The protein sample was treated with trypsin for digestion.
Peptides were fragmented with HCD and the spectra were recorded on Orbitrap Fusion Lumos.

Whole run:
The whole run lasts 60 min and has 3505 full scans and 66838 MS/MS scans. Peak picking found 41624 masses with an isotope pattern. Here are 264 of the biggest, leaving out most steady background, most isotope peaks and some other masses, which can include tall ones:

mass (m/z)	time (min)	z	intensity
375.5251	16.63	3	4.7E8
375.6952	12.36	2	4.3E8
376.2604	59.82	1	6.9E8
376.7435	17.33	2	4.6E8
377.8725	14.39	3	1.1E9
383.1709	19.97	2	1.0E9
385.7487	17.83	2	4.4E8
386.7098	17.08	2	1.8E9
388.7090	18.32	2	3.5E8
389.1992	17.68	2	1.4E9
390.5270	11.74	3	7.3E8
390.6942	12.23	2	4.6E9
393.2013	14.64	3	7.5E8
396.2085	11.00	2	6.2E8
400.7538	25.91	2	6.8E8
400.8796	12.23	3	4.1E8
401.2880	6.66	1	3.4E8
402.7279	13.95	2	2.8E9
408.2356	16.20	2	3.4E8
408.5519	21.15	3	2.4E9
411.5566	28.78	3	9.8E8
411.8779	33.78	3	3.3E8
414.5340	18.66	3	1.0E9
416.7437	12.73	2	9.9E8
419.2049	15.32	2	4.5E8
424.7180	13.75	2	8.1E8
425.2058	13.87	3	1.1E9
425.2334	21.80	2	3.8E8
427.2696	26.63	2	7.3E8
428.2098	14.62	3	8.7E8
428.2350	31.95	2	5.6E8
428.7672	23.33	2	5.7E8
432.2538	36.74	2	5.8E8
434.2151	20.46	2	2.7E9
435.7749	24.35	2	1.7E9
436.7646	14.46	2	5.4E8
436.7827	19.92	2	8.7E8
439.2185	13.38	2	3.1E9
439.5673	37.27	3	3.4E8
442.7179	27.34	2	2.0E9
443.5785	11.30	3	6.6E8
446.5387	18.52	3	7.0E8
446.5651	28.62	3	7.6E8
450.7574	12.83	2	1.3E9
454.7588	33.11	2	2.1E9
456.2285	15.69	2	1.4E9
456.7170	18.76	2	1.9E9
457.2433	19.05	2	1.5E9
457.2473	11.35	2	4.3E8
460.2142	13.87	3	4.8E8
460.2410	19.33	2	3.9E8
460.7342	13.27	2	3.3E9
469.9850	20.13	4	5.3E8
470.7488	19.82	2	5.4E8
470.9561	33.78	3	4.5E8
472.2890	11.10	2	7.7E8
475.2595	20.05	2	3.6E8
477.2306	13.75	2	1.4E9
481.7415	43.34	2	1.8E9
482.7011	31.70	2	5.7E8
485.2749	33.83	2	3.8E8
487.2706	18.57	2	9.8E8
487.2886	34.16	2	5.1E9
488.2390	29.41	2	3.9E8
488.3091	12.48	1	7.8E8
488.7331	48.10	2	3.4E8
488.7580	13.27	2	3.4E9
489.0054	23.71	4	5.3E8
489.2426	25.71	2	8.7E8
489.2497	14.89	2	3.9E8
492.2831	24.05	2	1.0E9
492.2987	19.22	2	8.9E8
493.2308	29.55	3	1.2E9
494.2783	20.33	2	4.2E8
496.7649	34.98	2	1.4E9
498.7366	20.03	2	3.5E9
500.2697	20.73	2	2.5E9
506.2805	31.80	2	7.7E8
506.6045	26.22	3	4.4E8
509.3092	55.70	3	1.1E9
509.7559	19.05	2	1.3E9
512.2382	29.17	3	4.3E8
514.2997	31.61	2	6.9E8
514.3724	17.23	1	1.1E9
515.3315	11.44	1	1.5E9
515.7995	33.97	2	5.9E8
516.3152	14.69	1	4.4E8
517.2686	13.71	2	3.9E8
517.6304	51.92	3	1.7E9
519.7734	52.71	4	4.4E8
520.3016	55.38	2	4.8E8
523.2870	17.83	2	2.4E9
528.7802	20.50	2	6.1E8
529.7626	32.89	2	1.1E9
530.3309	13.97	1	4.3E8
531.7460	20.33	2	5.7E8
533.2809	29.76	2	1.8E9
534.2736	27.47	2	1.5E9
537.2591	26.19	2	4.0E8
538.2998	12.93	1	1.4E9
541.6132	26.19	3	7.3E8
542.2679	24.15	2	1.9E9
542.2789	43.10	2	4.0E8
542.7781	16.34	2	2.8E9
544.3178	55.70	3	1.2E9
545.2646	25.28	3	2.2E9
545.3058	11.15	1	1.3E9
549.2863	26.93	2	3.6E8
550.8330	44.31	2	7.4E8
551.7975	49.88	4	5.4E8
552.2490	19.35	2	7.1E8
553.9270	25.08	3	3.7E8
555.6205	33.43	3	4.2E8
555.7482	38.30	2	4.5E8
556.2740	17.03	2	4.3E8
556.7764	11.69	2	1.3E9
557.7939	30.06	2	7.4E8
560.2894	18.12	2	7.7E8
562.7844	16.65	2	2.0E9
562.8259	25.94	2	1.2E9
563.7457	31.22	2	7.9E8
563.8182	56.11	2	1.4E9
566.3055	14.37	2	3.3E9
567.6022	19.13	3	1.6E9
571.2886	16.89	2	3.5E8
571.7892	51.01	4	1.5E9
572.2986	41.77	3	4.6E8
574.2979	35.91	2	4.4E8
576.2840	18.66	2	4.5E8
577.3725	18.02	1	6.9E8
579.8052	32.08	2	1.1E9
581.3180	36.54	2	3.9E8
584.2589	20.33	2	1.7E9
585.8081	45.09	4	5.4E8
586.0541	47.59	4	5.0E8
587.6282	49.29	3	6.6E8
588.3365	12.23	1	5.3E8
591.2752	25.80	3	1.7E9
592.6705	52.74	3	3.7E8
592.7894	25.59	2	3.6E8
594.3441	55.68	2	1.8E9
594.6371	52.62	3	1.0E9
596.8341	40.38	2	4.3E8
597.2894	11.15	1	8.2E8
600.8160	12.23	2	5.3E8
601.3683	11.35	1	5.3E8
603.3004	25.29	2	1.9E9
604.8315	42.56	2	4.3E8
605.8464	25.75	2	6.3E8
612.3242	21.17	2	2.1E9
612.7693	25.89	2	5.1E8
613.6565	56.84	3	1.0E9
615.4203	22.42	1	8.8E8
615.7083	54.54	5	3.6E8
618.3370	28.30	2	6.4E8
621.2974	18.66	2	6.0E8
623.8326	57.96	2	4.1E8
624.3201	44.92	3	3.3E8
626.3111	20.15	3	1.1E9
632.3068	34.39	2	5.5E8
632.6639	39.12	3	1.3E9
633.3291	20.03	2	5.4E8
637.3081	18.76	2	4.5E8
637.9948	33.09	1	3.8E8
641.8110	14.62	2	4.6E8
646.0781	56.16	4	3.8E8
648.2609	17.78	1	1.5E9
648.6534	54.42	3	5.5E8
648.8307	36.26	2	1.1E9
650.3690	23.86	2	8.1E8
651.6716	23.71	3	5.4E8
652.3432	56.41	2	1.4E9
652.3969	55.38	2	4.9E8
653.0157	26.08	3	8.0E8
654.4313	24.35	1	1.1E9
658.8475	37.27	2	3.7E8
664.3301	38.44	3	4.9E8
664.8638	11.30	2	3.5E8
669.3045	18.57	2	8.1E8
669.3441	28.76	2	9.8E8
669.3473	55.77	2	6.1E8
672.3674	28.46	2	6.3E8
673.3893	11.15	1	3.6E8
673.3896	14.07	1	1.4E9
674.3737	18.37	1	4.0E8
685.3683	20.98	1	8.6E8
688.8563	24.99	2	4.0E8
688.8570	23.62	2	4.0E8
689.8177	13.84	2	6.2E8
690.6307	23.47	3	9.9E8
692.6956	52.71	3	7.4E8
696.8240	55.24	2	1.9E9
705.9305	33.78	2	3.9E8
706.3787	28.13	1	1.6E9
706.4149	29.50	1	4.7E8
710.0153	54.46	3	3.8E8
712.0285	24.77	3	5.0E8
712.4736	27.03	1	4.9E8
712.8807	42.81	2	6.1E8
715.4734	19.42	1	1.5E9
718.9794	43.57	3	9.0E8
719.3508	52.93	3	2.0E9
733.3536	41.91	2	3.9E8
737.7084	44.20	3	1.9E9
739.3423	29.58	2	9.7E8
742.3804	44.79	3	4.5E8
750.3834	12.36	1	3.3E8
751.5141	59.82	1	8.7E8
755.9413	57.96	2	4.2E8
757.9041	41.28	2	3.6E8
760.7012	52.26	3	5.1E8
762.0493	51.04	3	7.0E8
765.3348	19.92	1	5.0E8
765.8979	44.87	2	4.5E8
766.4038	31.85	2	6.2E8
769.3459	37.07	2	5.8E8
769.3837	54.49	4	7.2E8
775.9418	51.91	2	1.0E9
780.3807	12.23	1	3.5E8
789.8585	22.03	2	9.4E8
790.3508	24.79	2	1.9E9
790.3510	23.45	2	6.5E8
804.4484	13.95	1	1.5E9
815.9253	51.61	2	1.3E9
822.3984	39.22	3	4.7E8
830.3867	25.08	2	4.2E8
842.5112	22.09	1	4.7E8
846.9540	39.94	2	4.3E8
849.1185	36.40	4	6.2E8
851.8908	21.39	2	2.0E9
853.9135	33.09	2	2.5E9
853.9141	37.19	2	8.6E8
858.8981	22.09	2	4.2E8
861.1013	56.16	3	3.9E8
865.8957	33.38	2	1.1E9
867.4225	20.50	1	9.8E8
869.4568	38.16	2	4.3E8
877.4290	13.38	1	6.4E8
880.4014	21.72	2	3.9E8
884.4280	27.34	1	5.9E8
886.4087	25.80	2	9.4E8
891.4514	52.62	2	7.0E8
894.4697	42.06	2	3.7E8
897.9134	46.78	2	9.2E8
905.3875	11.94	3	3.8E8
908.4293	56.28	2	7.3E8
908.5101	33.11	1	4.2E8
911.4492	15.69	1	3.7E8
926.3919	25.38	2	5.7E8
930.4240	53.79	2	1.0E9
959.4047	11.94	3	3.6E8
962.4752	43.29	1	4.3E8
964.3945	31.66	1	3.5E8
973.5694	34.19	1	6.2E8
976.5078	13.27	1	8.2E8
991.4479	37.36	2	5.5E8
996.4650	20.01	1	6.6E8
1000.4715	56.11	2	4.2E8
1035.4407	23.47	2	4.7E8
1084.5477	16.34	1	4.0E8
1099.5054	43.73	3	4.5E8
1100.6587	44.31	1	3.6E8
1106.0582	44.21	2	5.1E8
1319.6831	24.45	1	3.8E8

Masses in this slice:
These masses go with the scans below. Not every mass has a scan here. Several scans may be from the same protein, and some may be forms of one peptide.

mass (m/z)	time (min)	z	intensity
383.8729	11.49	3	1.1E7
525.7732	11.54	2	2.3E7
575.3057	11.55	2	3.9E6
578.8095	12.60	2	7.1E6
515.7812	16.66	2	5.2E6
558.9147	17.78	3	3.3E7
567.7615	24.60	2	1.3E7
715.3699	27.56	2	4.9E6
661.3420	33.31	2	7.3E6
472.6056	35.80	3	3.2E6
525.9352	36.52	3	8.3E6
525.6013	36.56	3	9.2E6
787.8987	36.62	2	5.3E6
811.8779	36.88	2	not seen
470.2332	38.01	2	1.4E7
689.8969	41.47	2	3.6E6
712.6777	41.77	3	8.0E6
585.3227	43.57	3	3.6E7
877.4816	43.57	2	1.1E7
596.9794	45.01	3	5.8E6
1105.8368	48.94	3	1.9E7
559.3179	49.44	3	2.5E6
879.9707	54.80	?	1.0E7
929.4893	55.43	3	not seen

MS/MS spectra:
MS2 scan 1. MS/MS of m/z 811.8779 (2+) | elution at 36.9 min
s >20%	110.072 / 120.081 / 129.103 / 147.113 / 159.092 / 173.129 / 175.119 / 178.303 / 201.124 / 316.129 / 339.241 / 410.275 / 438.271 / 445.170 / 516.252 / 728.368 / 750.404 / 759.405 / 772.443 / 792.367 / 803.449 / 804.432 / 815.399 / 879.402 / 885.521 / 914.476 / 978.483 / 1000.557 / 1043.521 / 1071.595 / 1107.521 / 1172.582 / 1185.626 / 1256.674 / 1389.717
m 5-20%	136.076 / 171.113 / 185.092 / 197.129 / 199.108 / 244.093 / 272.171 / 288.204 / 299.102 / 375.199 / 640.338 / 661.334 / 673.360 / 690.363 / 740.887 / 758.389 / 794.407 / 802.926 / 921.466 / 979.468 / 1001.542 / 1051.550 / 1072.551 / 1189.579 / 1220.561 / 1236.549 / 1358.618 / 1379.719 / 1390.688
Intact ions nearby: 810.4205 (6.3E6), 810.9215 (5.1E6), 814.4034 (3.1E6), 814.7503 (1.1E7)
Call: TVWEEVSGGQDIM[Oxidation]R, probability 0.99
Ion assignments: {"y1": 175.12, "y7": 792.37, "y8": 879.40, "y9": 978.48, "y10": 1107.52, "y11": 1236.55, "b2": 201.12, "b4": 516.25, "y7-64": 728.37, "y8-64": 815.40, "y9-64": 914.48, "y10-64": 1043.52, "a2": 173.13, "int. WEE": 445.17, "immonium W": 159.09}

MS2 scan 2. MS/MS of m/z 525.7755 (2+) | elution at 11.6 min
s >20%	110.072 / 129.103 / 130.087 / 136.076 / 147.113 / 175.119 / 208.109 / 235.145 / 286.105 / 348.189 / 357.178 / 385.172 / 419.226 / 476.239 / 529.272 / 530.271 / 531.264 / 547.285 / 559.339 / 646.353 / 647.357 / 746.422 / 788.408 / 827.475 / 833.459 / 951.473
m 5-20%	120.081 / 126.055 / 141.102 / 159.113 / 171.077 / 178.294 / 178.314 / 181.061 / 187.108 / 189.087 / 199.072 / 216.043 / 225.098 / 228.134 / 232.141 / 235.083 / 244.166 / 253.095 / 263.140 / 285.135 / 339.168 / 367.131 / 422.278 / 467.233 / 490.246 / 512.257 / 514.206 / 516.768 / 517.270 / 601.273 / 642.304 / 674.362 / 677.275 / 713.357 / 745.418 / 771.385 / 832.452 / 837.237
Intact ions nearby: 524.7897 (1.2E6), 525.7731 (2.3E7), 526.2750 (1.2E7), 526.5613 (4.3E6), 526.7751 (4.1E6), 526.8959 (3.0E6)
Call: VYNDHFKK, probability 0.99
Ion assignments: {"y1": 147.11, "y3": 422.28, "y4": 559.34, "y5": 674.36, "y6": 788.41, "y7": 951.47, "y7^2": 476.24, "b2": 263.14, "y1-18": 129.10, "y1-17": 130.09, "y6-17": 771.39, "y7-18^2": 467.23, "a2": 235.15, "prec-18^2": 516.77, "int. NDHF": 514.21, "immonium H": 110.07, "immonium F": 120.08, "immonium Y": 136.08, "prec-18^2+i": 517.27}

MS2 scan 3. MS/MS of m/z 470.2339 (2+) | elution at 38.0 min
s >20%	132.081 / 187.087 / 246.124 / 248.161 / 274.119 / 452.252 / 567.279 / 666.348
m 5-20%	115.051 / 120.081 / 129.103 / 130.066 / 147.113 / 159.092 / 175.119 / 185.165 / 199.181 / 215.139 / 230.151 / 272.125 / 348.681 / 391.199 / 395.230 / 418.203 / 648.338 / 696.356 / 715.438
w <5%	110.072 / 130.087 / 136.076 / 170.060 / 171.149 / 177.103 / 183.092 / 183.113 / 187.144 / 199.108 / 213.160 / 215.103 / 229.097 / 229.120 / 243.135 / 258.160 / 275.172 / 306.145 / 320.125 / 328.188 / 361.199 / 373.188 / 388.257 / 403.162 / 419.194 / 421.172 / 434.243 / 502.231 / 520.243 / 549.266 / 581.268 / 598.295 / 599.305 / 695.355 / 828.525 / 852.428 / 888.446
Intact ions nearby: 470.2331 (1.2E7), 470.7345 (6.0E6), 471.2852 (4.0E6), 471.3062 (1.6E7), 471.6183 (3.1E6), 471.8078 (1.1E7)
Call: SWVDGFTK, probability 0.99
Ion assignments: {"y1": 147.11, "y2": 248.16, "y3": 395.23, "y4": 452.25, "y5": 567.28, "y6": 666.35, "y7": 852.43, "b2": 274.12, "b3": 373.19, "y1-18": 129.10, "y1-17": 130.09, "y2-18": 230.15, "y4-18": 434.24, "y5-18": 549.27, "y6-18": 648.34, "y7-17^2": 418.20, "a2": 246.12, "int. VD": 215.10, "int. VDG": 272.13, "int. GFT": 306.15, "int. DGF": 320.13, "int. VDGF": 419.19, "int. DGFT": 421.17, "immonium F": 120.08, "immonium W": 159.09}

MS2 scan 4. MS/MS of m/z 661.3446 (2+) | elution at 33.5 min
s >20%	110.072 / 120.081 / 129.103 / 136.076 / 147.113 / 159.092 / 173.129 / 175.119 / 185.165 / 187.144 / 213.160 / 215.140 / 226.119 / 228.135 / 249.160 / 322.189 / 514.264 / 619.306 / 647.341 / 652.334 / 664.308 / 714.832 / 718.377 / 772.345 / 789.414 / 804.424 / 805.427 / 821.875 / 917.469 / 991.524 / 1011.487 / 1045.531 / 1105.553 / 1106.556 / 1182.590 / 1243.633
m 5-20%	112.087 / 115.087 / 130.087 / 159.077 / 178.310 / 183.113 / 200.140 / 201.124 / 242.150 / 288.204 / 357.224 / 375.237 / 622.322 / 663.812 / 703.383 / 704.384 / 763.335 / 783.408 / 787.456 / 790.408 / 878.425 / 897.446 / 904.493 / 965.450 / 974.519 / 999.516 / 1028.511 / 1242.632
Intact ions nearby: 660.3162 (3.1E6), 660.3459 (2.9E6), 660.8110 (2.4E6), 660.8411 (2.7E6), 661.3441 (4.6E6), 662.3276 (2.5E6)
Call: YIQQAVEDSLR, probability 0.99
Ion assignments: {"y1": 175.12, "y2": 288.20, "y3": 375.24, "y5": 619.31, "y6": 718.38, "y7": 789.41, "y8": 917.47, "y9": 1045.53, "b6": 703.38, "y3-18": 357.22, "y9-17": 1028.51, "y9-18^2": 514.26, "a2": 249.16, "prec-18^2": 652.33, "immonium R-17": 112.09, "immonium Y": 136.08}

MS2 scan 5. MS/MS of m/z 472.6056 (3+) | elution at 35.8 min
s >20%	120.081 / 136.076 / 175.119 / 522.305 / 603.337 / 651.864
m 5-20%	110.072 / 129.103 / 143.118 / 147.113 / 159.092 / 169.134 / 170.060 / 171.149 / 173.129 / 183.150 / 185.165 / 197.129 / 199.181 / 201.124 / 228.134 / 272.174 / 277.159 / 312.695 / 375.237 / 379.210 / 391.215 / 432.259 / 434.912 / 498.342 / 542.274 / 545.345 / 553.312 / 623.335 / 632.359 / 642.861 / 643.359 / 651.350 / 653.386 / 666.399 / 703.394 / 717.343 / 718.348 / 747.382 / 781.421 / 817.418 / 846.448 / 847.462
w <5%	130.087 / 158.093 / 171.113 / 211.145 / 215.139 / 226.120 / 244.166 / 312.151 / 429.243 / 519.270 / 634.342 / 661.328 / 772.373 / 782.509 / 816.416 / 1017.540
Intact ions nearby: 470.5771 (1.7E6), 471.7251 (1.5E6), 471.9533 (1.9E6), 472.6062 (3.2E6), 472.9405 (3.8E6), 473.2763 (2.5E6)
Call: LPLRGEVEFTVR, probability 0.99
Ion assignments: {"y1": 175.12, "y3": 375.24, "y4": 522.31, "y5": 651.35, "y10^2": 603.34, "y11^2": 651.86, "y11^3": 434.91, "b2": 211.15, "b6": 666.40, "y1-17": 158.09, "y11-18^2": 642.86, "a2": 183.15, "int. PLRGE": 553.31, "immonium F": 120.08}

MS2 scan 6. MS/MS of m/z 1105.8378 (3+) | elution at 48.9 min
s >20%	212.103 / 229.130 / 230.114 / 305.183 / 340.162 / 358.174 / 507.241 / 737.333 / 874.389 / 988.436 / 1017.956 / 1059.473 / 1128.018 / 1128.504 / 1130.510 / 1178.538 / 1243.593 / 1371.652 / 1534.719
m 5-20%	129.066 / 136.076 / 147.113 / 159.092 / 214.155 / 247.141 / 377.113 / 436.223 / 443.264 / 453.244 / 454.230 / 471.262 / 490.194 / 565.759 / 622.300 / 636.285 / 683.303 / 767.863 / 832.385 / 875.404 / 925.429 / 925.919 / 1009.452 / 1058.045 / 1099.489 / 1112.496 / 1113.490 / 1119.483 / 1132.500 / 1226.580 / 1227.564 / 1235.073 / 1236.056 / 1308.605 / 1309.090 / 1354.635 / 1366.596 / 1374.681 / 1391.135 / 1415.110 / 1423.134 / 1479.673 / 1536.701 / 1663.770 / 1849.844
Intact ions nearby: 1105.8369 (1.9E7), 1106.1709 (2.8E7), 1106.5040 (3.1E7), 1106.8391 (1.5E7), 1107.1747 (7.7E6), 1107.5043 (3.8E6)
Call: GATQINDMLTGYGQWEYQISANHSE[Methyl]SDSAK, probability 0.30
Ion assignments: {"y1": 147.11, "y3": 305.18, "y5": 507.24, "y7": 737.33, "y8": 874.39, "y9": 988.44, "y10": 1059.47, "y23^2": 1308.61, "y25^2": 1423.13, "y26^2": 1479.67, "b2": 129.07, "b3": 230.11, "b4": 358.17, "b5": 471.26, "y11-18": 1128.50, "b3-18": 212.10, "b4-18": 340.16, "b5-18": 453.24, "b5-17": 454.23, "b7-17": 683.30, "a5": 443.26, "immonium Y": 136.08, "immonium W": 159.09}

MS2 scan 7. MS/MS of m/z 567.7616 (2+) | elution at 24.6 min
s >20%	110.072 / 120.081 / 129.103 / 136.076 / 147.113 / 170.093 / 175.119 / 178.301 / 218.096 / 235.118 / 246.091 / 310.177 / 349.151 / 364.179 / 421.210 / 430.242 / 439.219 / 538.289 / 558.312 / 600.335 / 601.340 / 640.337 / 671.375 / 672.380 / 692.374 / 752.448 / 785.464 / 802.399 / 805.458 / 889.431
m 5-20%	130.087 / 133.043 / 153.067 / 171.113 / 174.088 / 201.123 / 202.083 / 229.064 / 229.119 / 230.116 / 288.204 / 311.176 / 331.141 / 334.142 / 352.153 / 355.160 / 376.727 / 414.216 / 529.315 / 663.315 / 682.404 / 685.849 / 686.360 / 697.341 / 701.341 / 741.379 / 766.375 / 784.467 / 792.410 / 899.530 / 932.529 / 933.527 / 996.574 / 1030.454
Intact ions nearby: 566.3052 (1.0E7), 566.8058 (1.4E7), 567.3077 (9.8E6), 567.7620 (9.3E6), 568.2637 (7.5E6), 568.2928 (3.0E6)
Call: unassigned

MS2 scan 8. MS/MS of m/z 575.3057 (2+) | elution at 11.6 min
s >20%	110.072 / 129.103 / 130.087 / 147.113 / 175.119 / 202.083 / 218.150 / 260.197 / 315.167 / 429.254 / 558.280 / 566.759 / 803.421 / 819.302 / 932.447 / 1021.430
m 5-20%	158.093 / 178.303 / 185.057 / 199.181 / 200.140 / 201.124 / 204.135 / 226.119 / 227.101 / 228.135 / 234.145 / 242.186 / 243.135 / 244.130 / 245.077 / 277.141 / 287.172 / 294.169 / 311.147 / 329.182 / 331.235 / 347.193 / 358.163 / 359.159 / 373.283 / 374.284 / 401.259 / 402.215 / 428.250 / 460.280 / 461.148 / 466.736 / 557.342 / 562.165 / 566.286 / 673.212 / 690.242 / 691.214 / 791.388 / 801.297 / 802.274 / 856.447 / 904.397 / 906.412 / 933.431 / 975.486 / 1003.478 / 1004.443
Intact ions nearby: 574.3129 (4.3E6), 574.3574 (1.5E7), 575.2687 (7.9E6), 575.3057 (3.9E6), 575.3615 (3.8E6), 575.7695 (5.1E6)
Call: HRPSPIDEAK, probability 0.90
Ion assignments: {"y1": 147.11, "y2": 218.15, "y3": 347.19, "y8": 856.45, "b2": 294.17, "b7": 803.42, "b7^2": 402.22, "b8": 932.45, "b8^2": 466.74, "y1-18": 129.10, "y1-17": 130.09, "y2-18": 200.14, "y2-17": 201.12, "y3-18": 329.18, "b2-17": 277.14, "b5-17": 558.28, "int. IDE": 358.16, "immonium H": 110.07}

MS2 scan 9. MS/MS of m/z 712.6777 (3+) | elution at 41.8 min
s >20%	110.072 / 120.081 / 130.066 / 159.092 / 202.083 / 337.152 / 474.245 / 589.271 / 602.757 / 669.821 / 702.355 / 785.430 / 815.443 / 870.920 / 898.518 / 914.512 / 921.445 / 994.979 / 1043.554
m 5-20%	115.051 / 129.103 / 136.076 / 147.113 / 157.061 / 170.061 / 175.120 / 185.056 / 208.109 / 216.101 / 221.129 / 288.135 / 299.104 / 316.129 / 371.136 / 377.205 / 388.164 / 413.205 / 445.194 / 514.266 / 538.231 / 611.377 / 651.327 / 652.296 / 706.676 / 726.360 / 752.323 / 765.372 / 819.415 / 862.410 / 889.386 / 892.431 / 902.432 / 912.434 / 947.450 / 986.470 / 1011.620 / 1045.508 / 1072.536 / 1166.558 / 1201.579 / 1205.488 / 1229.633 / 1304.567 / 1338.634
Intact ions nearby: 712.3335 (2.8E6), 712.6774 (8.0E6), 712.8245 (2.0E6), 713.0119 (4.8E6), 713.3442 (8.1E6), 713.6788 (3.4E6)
Call: QPQAESEHWDILIDGNQR, probability 0.90
Ion assignments: {"y1": 175.12, "y4": 474.25, "y5": 589.27, "y6": 702.36, "y7": 815.44, "y9": 1043.55, "y10": 1229.63, "y16-17^2": 947.45, "b2-18": 208.11, "b3-17": 337.15, "b7-18": 752.32, "b8-18": 889.39, "b8-18^2": 445.19, "b9-18^2": 538.23, "b11-17": 1304.57, "b11-18^2": 652.30, "b13-18^2": 765.37, "prec-18^3": 706.68, "immonium H": 110.07, "immonium W": 159.09}

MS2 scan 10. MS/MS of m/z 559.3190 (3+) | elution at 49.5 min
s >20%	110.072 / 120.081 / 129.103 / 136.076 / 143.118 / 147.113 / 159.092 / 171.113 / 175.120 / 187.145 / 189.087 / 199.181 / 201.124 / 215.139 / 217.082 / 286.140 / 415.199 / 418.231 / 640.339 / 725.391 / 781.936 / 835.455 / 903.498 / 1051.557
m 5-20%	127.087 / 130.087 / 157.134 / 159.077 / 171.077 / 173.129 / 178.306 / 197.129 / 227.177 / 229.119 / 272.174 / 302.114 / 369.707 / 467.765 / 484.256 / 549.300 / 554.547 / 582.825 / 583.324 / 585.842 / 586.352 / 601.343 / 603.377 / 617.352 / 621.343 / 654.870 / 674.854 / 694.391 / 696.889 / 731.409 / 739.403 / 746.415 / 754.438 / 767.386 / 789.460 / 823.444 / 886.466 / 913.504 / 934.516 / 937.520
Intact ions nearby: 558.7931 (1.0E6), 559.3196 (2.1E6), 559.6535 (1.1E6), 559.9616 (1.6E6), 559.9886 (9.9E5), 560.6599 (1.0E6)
Call: IIGIDINTSKFDLAR, probability 0.99
Ion assignments: {"y1": 175.12, "y5": 621.34, "y8": 937.52, "y9": 1051.56, "y10^2": 582.83, "y11^2": 640.34, "y12^2": 696.89, "y13^2": 725.39, "y14^2": 781.94, "b2": 227.18, "a2": 199.18, "int. GID": 286.14, "immonium F": 120.08, "y10^2+i": 583.32}

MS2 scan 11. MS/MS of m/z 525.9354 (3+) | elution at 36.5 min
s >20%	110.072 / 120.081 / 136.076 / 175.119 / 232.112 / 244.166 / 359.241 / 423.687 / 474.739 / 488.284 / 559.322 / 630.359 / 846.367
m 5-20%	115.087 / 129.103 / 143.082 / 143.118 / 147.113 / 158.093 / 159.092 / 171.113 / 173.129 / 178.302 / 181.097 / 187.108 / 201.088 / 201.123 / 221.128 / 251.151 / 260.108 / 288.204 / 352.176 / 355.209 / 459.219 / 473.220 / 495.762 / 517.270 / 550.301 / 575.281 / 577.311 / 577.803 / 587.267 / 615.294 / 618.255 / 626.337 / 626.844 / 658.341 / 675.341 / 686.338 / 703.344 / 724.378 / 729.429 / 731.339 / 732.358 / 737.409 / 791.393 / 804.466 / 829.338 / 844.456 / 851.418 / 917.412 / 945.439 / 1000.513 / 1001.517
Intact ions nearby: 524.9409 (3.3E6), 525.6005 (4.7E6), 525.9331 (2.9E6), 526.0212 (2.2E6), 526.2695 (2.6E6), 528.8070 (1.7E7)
Call: C[Carbamidomethyl]VDKDIDVAAEALR via the M+1 peak, probability 0.99
Ion assignments: {"y1": 175.12, "y2": 288.20, "y3": 359.24, "y4": 488.28, "y5": 559.32, "y6": 630.36, "y7": 729.43, "y8": 844.46, "y12^2": 658.34, "b2": 260.11, "b5": 618.26, "b6": 731.34, "b7": 846.37, "b7^2": 423.69, "b8": 945.44, "b8^2": 473.22, "y1-17": 158.09, "b7-17": 829.34, "a2": 232.11, "a6": 703.34, "int. AA-28": 115.09, "int. AA": 143.08, "int. VA-28": 143.12, "int. VA": 171.11, "int. AE": 201.09}

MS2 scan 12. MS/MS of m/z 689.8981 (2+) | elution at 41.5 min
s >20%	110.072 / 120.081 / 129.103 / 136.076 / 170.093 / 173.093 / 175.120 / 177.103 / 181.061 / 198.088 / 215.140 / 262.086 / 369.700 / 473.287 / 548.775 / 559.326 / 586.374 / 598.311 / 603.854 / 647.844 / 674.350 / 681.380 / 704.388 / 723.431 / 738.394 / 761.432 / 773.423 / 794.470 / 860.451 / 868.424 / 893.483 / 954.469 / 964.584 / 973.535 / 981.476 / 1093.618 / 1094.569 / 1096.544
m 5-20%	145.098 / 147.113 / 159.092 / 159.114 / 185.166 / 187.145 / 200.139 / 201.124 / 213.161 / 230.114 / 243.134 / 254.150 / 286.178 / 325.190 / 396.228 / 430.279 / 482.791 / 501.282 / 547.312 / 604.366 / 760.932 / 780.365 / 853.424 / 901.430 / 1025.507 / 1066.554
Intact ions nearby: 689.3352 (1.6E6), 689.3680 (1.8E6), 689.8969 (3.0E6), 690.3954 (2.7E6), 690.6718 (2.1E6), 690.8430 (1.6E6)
Call: unidentified

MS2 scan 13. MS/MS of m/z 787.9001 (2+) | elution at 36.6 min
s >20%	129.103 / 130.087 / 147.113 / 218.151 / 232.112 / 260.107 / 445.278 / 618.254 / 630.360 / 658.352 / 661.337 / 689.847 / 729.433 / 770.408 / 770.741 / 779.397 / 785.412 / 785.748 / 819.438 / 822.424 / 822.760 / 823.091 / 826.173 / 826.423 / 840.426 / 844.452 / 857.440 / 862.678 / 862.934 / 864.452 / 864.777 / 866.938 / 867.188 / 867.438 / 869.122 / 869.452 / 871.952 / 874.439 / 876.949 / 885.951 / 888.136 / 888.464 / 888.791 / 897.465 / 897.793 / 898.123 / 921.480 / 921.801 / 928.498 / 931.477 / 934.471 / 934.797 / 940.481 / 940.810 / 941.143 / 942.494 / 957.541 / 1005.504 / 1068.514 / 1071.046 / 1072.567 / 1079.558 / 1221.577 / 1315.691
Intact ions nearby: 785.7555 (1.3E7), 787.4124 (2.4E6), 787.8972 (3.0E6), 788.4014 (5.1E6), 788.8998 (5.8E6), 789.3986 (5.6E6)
Call: C[Carbamidomethyl]VDKDIDVAAEALR, probability 0.90
Ion assignments: {"y6": 630.36, "y7": 729.43, "y8": 844.45, "y9": 957.54, "y10": 1072.57, "y12": 1315.69, "y12^2": 658.35, "b2": 260.11, "b5": 618.25, "a2": 232.11}

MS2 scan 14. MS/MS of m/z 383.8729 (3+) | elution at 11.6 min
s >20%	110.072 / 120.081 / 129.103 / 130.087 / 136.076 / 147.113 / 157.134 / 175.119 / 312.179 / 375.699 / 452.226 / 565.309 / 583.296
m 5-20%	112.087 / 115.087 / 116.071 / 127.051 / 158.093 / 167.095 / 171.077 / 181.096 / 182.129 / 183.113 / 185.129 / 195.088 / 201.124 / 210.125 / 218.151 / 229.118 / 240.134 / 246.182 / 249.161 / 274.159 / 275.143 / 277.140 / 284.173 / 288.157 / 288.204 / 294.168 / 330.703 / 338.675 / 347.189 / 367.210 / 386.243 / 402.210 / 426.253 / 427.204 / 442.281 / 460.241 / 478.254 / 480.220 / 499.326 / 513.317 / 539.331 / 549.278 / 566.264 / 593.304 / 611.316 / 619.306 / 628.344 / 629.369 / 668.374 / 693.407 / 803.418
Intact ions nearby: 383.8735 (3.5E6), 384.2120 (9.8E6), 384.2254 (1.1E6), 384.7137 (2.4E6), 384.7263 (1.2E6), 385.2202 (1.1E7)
The same neutral mass as scan 8, at another charge and at about the same time. The peaks in common include that scan's b2, b7, b7^2, y1 and y2.
Call: HRPSPIDEAK, probability 0.99
Ion assignments: {"y1": 147.11, "y2": 218.15, "b2": 294.17, "b4": 478.25, "b5^2": 288.16, "b7": 803.42, "b7^2": 402.21, "y1-18": 129.10, "y1-17": 130.09, "y2-17": 201.12, "b2-17": 277.14, "b4-18": 460.24, "immonium H": 110.07, "immonium R-17": 112.09}

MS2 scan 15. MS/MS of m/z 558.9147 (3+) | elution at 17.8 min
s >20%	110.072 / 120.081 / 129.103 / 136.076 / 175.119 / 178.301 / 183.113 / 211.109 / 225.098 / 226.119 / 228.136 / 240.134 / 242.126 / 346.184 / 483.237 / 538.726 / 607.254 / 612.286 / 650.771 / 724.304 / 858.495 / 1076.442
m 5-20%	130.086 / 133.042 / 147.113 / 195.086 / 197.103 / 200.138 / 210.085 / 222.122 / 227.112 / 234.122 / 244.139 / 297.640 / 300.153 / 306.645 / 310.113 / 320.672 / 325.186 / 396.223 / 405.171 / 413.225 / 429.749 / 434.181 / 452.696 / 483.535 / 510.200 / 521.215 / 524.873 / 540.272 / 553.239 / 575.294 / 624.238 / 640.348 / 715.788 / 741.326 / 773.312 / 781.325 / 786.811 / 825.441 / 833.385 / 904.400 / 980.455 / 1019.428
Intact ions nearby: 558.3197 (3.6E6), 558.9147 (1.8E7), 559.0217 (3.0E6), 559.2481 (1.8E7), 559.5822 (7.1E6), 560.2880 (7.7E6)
Call: LNFSHGDYEEHGNR, probability 0.99
Ion assignments: {"y1": 175.12, "y3": 346.18, "y4": 483.24, "y4^2": 242.13, "y5": 612.29, "y5^2": 306.65, "y6": 741.33, "y7": 904.40, "y7^2": 452.70, "y8": 1019.43, "y9": 1076.44, "y9^2": 538.73, "y10^2": 607.25, "y11^2": 650.77, "y11^3": 434.18, "y12^2": 724.30, "y13^2": 781.33, "b2": 228.14, "b5^2": 300.15, "y5-18^2": 297.64, "y12-17^2": 715.79, "b2-17": 211.11, "a2": 200.14, "prec-17^3": 553.24, "int. HG": 195.09, "int. SH-28": 197.10, "int. SH": 225.10, "int. HGD": 310.11, "immonium H": 110.07, "immonium F": 120.08, "immonium Y": 136.08}

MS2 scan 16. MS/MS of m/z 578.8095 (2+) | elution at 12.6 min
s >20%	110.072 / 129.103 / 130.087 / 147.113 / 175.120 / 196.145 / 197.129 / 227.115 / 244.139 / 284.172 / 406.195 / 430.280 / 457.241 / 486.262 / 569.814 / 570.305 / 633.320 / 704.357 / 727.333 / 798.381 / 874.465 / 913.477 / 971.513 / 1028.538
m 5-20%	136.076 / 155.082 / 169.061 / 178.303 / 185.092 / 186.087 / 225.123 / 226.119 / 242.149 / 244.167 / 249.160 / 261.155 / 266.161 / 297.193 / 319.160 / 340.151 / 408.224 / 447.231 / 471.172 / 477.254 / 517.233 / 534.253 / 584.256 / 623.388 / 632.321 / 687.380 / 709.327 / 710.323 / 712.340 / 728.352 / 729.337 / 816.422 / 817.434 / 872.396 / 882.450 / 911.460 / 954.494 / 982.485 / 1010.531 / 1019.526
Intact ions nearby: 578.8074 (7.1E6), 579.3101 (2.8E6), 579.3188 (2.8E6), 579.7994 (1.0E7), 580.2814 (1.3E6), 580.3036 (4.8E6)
Call: SRPEQEALAR, probability 0.99
Ion assignments: {"y1": 175.12, "y4": 430.28, "y6": 687.38, "y7": 816.42, "y8": 913.48, "y8^2": 457.24, "b2": 244.14, "b6": 727.33, "b7": 798.38, "b8": 911.46, "b9": 982.49, "b2-17": 227.12, "b6-18": 709.33, "b8-18^2": 447.23}

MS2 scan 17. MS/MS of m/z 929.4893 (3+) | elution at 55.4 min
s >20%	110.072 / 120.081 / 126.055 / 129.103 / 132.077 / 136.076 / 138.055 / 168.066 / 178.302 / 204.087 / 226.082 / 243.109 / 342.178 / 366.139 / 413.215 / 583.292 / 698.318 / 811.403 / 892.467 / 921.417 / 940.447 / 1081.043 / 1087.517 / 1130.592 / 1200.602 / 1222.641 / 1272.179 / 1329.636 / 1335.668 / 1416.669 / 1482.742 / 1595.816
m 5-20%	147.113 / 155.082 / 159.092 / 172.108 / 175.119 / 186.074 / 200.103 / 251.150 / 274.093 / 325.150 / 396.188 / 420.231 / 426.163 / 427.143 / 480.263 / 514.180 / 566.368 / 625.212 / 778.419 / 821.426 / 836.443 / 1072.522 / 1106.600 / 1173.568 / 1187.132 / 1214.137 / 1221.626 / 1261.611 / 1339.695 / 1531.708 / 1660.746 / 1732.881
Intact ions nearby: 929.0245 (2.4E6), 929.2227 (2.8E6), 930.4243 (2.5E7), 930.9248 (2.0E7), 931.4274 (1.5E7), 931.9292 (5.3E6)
Call: DQVALVSQNVHLFNDTIANNIAYAR, probability 0.90
Ion assignments: {"y1": 175.12, "y4": 480.26, "y7": 821.43, "y8": 892.47, "y10": 1106.60, "y11": 1221.63, "y12": 1335.67, "y13": 1482.74, "y14": 1595.82, "y15": 1732.88, "y19^2": 1081.04, "y20^2": 1130.59, "y21^2": 1187.13, "y22^2": 1222.64, "y23^2": 1272.18, "y19-17^2": 1072.52, "y22-17^2": 1214.14, "b2-18": 226.08, "b3-18": 325.15, "b4-18": 396.19, "int. QNV": 342.18, "int. IANN": 413.22, "immonium H": 110.07, "immonium F": 120.08, "immonium Y": 136.08}
Further peaks fit a co-eluting peptide: QAEDSELFELDYC[Carbamidomethyl]LK, charge 2, m/z 930.42; its peaks: y1 147.11, b2 200.10, y3 420.23, y4 583.29, y5 698.32, y6 811.40, y7 940.45, y8 1087.52, y9 1200.60, y10 1329.64, y11 1416.67, y12 1531.71, y13 1660.75

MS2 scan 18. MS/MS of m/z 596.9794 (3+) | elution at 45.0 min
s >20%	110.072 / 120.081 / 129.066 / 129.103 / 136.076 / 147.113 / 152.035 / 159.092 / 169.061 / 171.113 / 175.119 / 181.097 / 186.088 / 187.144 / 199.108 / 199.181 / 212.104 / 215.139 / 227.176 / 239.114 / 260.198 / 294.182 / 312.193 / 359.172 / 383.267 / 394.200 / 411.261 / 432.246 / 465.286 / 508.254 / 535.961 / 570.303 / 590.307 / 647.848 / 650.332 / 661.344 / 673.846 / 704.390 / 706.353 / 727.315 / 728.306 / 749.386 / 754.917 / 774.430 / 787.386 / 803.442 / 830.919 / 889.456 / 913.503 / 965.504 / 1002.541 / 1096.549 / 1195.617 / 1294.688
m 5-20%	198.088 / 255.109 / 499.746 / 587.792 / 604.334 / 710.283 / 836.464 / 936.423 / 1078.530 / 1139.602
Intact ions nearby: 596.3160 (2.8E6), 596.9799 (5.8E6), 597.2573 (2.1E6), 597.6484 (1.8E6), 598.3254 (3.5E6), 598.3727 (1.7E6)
Call: none found

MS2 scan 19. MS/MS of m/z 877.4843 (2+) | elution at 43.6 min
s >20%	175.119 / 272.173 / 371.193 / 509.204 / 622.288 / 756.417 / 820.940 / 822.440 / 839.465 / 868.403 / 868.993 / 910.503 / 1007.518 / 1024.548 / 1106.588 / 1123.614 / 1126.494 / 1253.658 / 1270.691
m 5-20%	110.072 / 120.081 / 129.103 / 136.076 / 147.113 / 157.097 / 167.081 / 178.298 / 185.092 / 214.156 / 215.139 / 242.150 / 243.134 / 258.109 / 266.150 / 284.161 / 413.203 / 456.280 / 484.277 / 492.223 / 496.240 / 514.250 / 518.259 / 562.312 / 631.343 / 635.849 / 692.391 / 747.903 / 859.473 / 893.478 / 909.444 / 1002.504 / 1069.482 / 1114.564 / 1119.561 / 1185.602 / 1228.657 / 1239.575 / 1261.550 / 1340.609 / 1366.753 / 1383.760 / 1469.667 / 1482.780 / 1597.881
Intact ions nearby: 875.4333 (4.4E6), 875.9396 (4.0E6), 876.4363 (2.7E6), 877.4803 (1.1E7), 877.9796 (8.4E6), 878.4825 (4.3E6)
Call: IEQIFVNAPAGWRPR, probability 0.99
Ion assignments: {"y1": 175.12, "y2": 272.17, "y7": 839.47, "y8": 910.50, "y9": 1024.55, "y10": 1123.61, "y10^2": 562.31, "y11": 1270.69, "y11^2": 635.85, "y12": 1383.76, "y12^2": 692.39, "y13^2": 756.42, "y14^2": 820.94, "b2": 243.13, "b3": 371.19, "b4": 484.28, "b5": 631.34, "b13": 1482.78, "y7-17": 822.44, "y8-17": 893.48, "y9-17": 1007.52, "y10-17": 1106.59, "y11-17": 1253.66, "y12-17": 1366.75, "y13-17^2": 747.90, "a2": 215.14, "a4": 456.28, "int. QI-28": 214.16, "int. QI": 242.15, "int. EQ": 258.11, "int. EQIF": 518.26, "immonium F": 120.08}

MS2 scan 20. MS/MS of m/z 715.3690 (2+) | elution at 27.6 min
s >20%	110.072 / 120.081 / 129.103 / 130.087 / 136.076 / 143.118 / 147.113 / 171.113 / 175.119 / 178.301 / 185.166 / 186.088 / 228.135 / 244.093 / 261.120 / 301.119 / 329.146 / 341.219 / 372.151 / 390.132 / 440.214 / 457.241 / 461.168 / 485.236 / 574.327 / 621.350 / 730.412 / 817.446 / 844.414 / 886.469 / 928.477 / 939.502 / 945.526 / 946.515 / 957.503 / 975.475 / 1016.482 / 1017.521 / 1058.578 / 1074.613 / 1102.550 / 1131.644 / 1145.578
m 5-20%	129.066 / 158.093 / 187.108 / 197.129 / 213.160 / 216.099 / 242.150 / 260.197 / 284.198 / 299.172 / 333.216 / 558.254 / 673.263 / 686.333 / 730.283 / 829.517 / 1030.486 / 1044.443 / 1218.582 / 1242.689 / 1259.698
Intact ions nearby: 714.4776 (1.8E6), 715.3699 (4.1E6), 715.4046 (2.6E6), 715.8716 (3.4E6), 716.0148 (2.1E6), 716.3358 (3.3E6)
Call: AGDQIQSGVD[Carbamidomethyl]AAIK, probability 0.70
Ion assignments: {"y1": 147.11, "y2": 260.20, "y5": 574.33, "y7": 730.41, "y8": 817.45, "y10": 1058.58, "b2": 129.07, "b3": 244.09, "b4": 372.15, "b5": 485.24, "y1-18": 129.10, "y1-17": 130.09, "y9-17": 928.48, "a3": 216.10, "a5": 457.24, "int. GVD[Carbamidomethyl]": 329.15}

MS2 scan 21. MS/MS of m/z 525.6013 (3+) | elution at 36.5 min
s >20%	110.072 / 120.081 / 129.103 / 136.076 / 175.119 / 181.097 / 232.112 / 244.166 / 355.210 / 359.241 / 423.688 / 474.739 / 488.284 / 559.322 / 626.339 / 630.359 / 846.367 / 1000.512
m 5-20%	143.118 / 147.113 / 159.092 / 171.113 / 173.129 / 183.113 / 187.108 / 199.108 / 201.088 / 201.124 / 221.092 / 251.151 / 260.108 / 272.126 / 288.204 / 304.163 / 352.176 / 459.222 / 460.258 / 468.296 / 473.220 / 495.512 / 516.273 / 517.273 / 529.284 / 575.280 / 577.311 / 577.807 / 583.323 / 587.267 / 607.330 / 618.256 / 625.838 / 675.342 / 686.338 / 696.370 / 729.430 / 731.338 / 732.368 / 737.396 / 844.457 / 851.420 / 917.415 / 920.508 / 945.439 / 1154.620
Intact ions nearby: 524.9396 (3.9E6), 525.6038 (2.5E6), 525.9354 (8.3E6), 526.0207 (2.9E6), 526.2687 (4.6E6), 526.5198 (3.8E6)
Same neutral mass as scan 13, at another charge and at about the same time. Recurring here: that scan's b2, b5, y6, y7 and y8.
Call: C[Carbamidomethyl]VDKDIDVAAEALR, probability 0.99
Ion assignments: {"y1": 175.12, "y2": 288.20, "y3": 359.24, "y4": 488.28, "y5": 559.32, "y6": 630.36, "y7": 729.43, "y8": 844.46, "b2": 260.11, "b5": 618.26, "b6": 731.34, "b7": 846.37, "b7^2": 423.69, "b8": 945.44, "b8^2": 473.22, "a2": 232.11, "int. VA-28": 143.12, "int. VA": 171.11, "int. AE": 201.09, "int. AAE": 272.13}

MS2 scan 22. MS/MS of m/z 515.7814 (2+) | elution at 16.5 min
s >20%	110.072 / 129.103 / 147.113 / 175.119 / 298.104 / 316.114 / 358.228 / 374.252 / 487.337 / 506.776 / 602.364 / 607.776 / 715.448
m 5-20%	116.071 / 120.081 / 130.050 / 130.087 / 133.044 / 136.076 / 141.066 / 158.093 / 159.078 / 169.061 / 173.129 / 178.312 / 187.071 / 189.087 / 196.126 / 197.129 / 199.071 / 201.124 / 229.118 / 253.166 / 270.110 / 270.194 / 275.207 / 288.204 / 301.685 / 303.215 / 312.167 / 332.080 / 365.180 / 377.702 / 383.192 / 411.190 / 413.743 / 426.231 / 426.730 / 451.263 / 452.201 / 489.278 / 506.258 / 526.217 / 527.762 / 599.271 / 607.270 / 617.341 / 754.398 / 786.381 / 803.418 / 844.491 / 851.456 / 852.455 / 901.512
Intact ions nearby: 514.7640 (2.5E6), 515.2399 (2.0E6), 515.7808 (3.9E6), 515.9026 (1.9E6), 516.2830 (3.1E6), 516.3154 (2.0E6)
Call: EGEIDIAKR, probability 0.99
Ion assignments: {"y1": 175.12, "y2": 303.22, "y3": 374.25, "y4": 487.34, "y5": 602.36, "y5^2": 301.69, "y6": 715.45, "y6^2": 358.23, "y7": 844.49, "y8": 901.51, "y8^2": 451.26, "b2": 187.07, "b3": 316.11, "y1-17": 158.09, "y7-18^2": 413.74, "b2-18": 169.06, "b3-18": 298.10, "b4-18": 411.19, "b5-18": 526.22, "a2": 159.08, "prec-18^2": 506.78, "int. ID-28": 201.12, "int. ID": 229.12}

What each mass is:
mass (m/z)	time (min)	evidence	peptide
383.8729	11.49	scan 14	HRPSPIDEAK
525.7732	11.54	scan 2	VYNDHFKK
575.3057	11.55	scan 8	HRPSPIDEAK
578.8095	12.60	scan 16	SRPEQEALAR
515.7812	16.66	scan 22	EGEIDIAKR
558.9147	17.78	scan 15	LNFSHGDYEEHGNR
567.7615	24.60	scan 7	unknown
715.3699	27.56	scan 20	AGDQIQSGVD[Carbamidomethyl]AAIK (uncertain)
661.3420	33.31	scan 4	YIQQAVEDSLR
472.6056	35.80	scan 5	LPLRGEVEFTVR
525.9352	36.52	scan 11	C[Carbamidomethyl]VDKDIDVAAEALR via the M+1 peak
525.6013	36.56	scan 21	C[Carbamidomethyl]VDKDIDVAAEALR
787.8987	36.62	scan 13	C[Carbamidomethyl]VDKDIDVAAEALR
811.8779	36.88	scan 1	TVWEEVSGGQDIM[Oxidation]R
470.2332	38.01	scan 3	SWVDGFTK
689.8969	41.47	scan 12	unknown
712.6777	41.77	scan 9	QPQAESEHWDILIDGNQR
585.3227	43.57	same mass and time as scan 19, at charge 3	IEQIFVNAPAGWRPR
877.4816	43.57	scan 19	IEQIFVNAPAGWRPR
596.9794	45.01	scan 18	unknown
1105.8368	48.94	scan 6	GATQINDMLTGYGQWEYQISANHSE[Methyl]SDSAK (only a guess)
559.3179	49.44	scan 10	IIGIDINTSKFDLAR
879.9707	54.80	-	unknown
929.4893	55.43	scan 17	DQVALVSQNVHLFNDTIANNIAYAR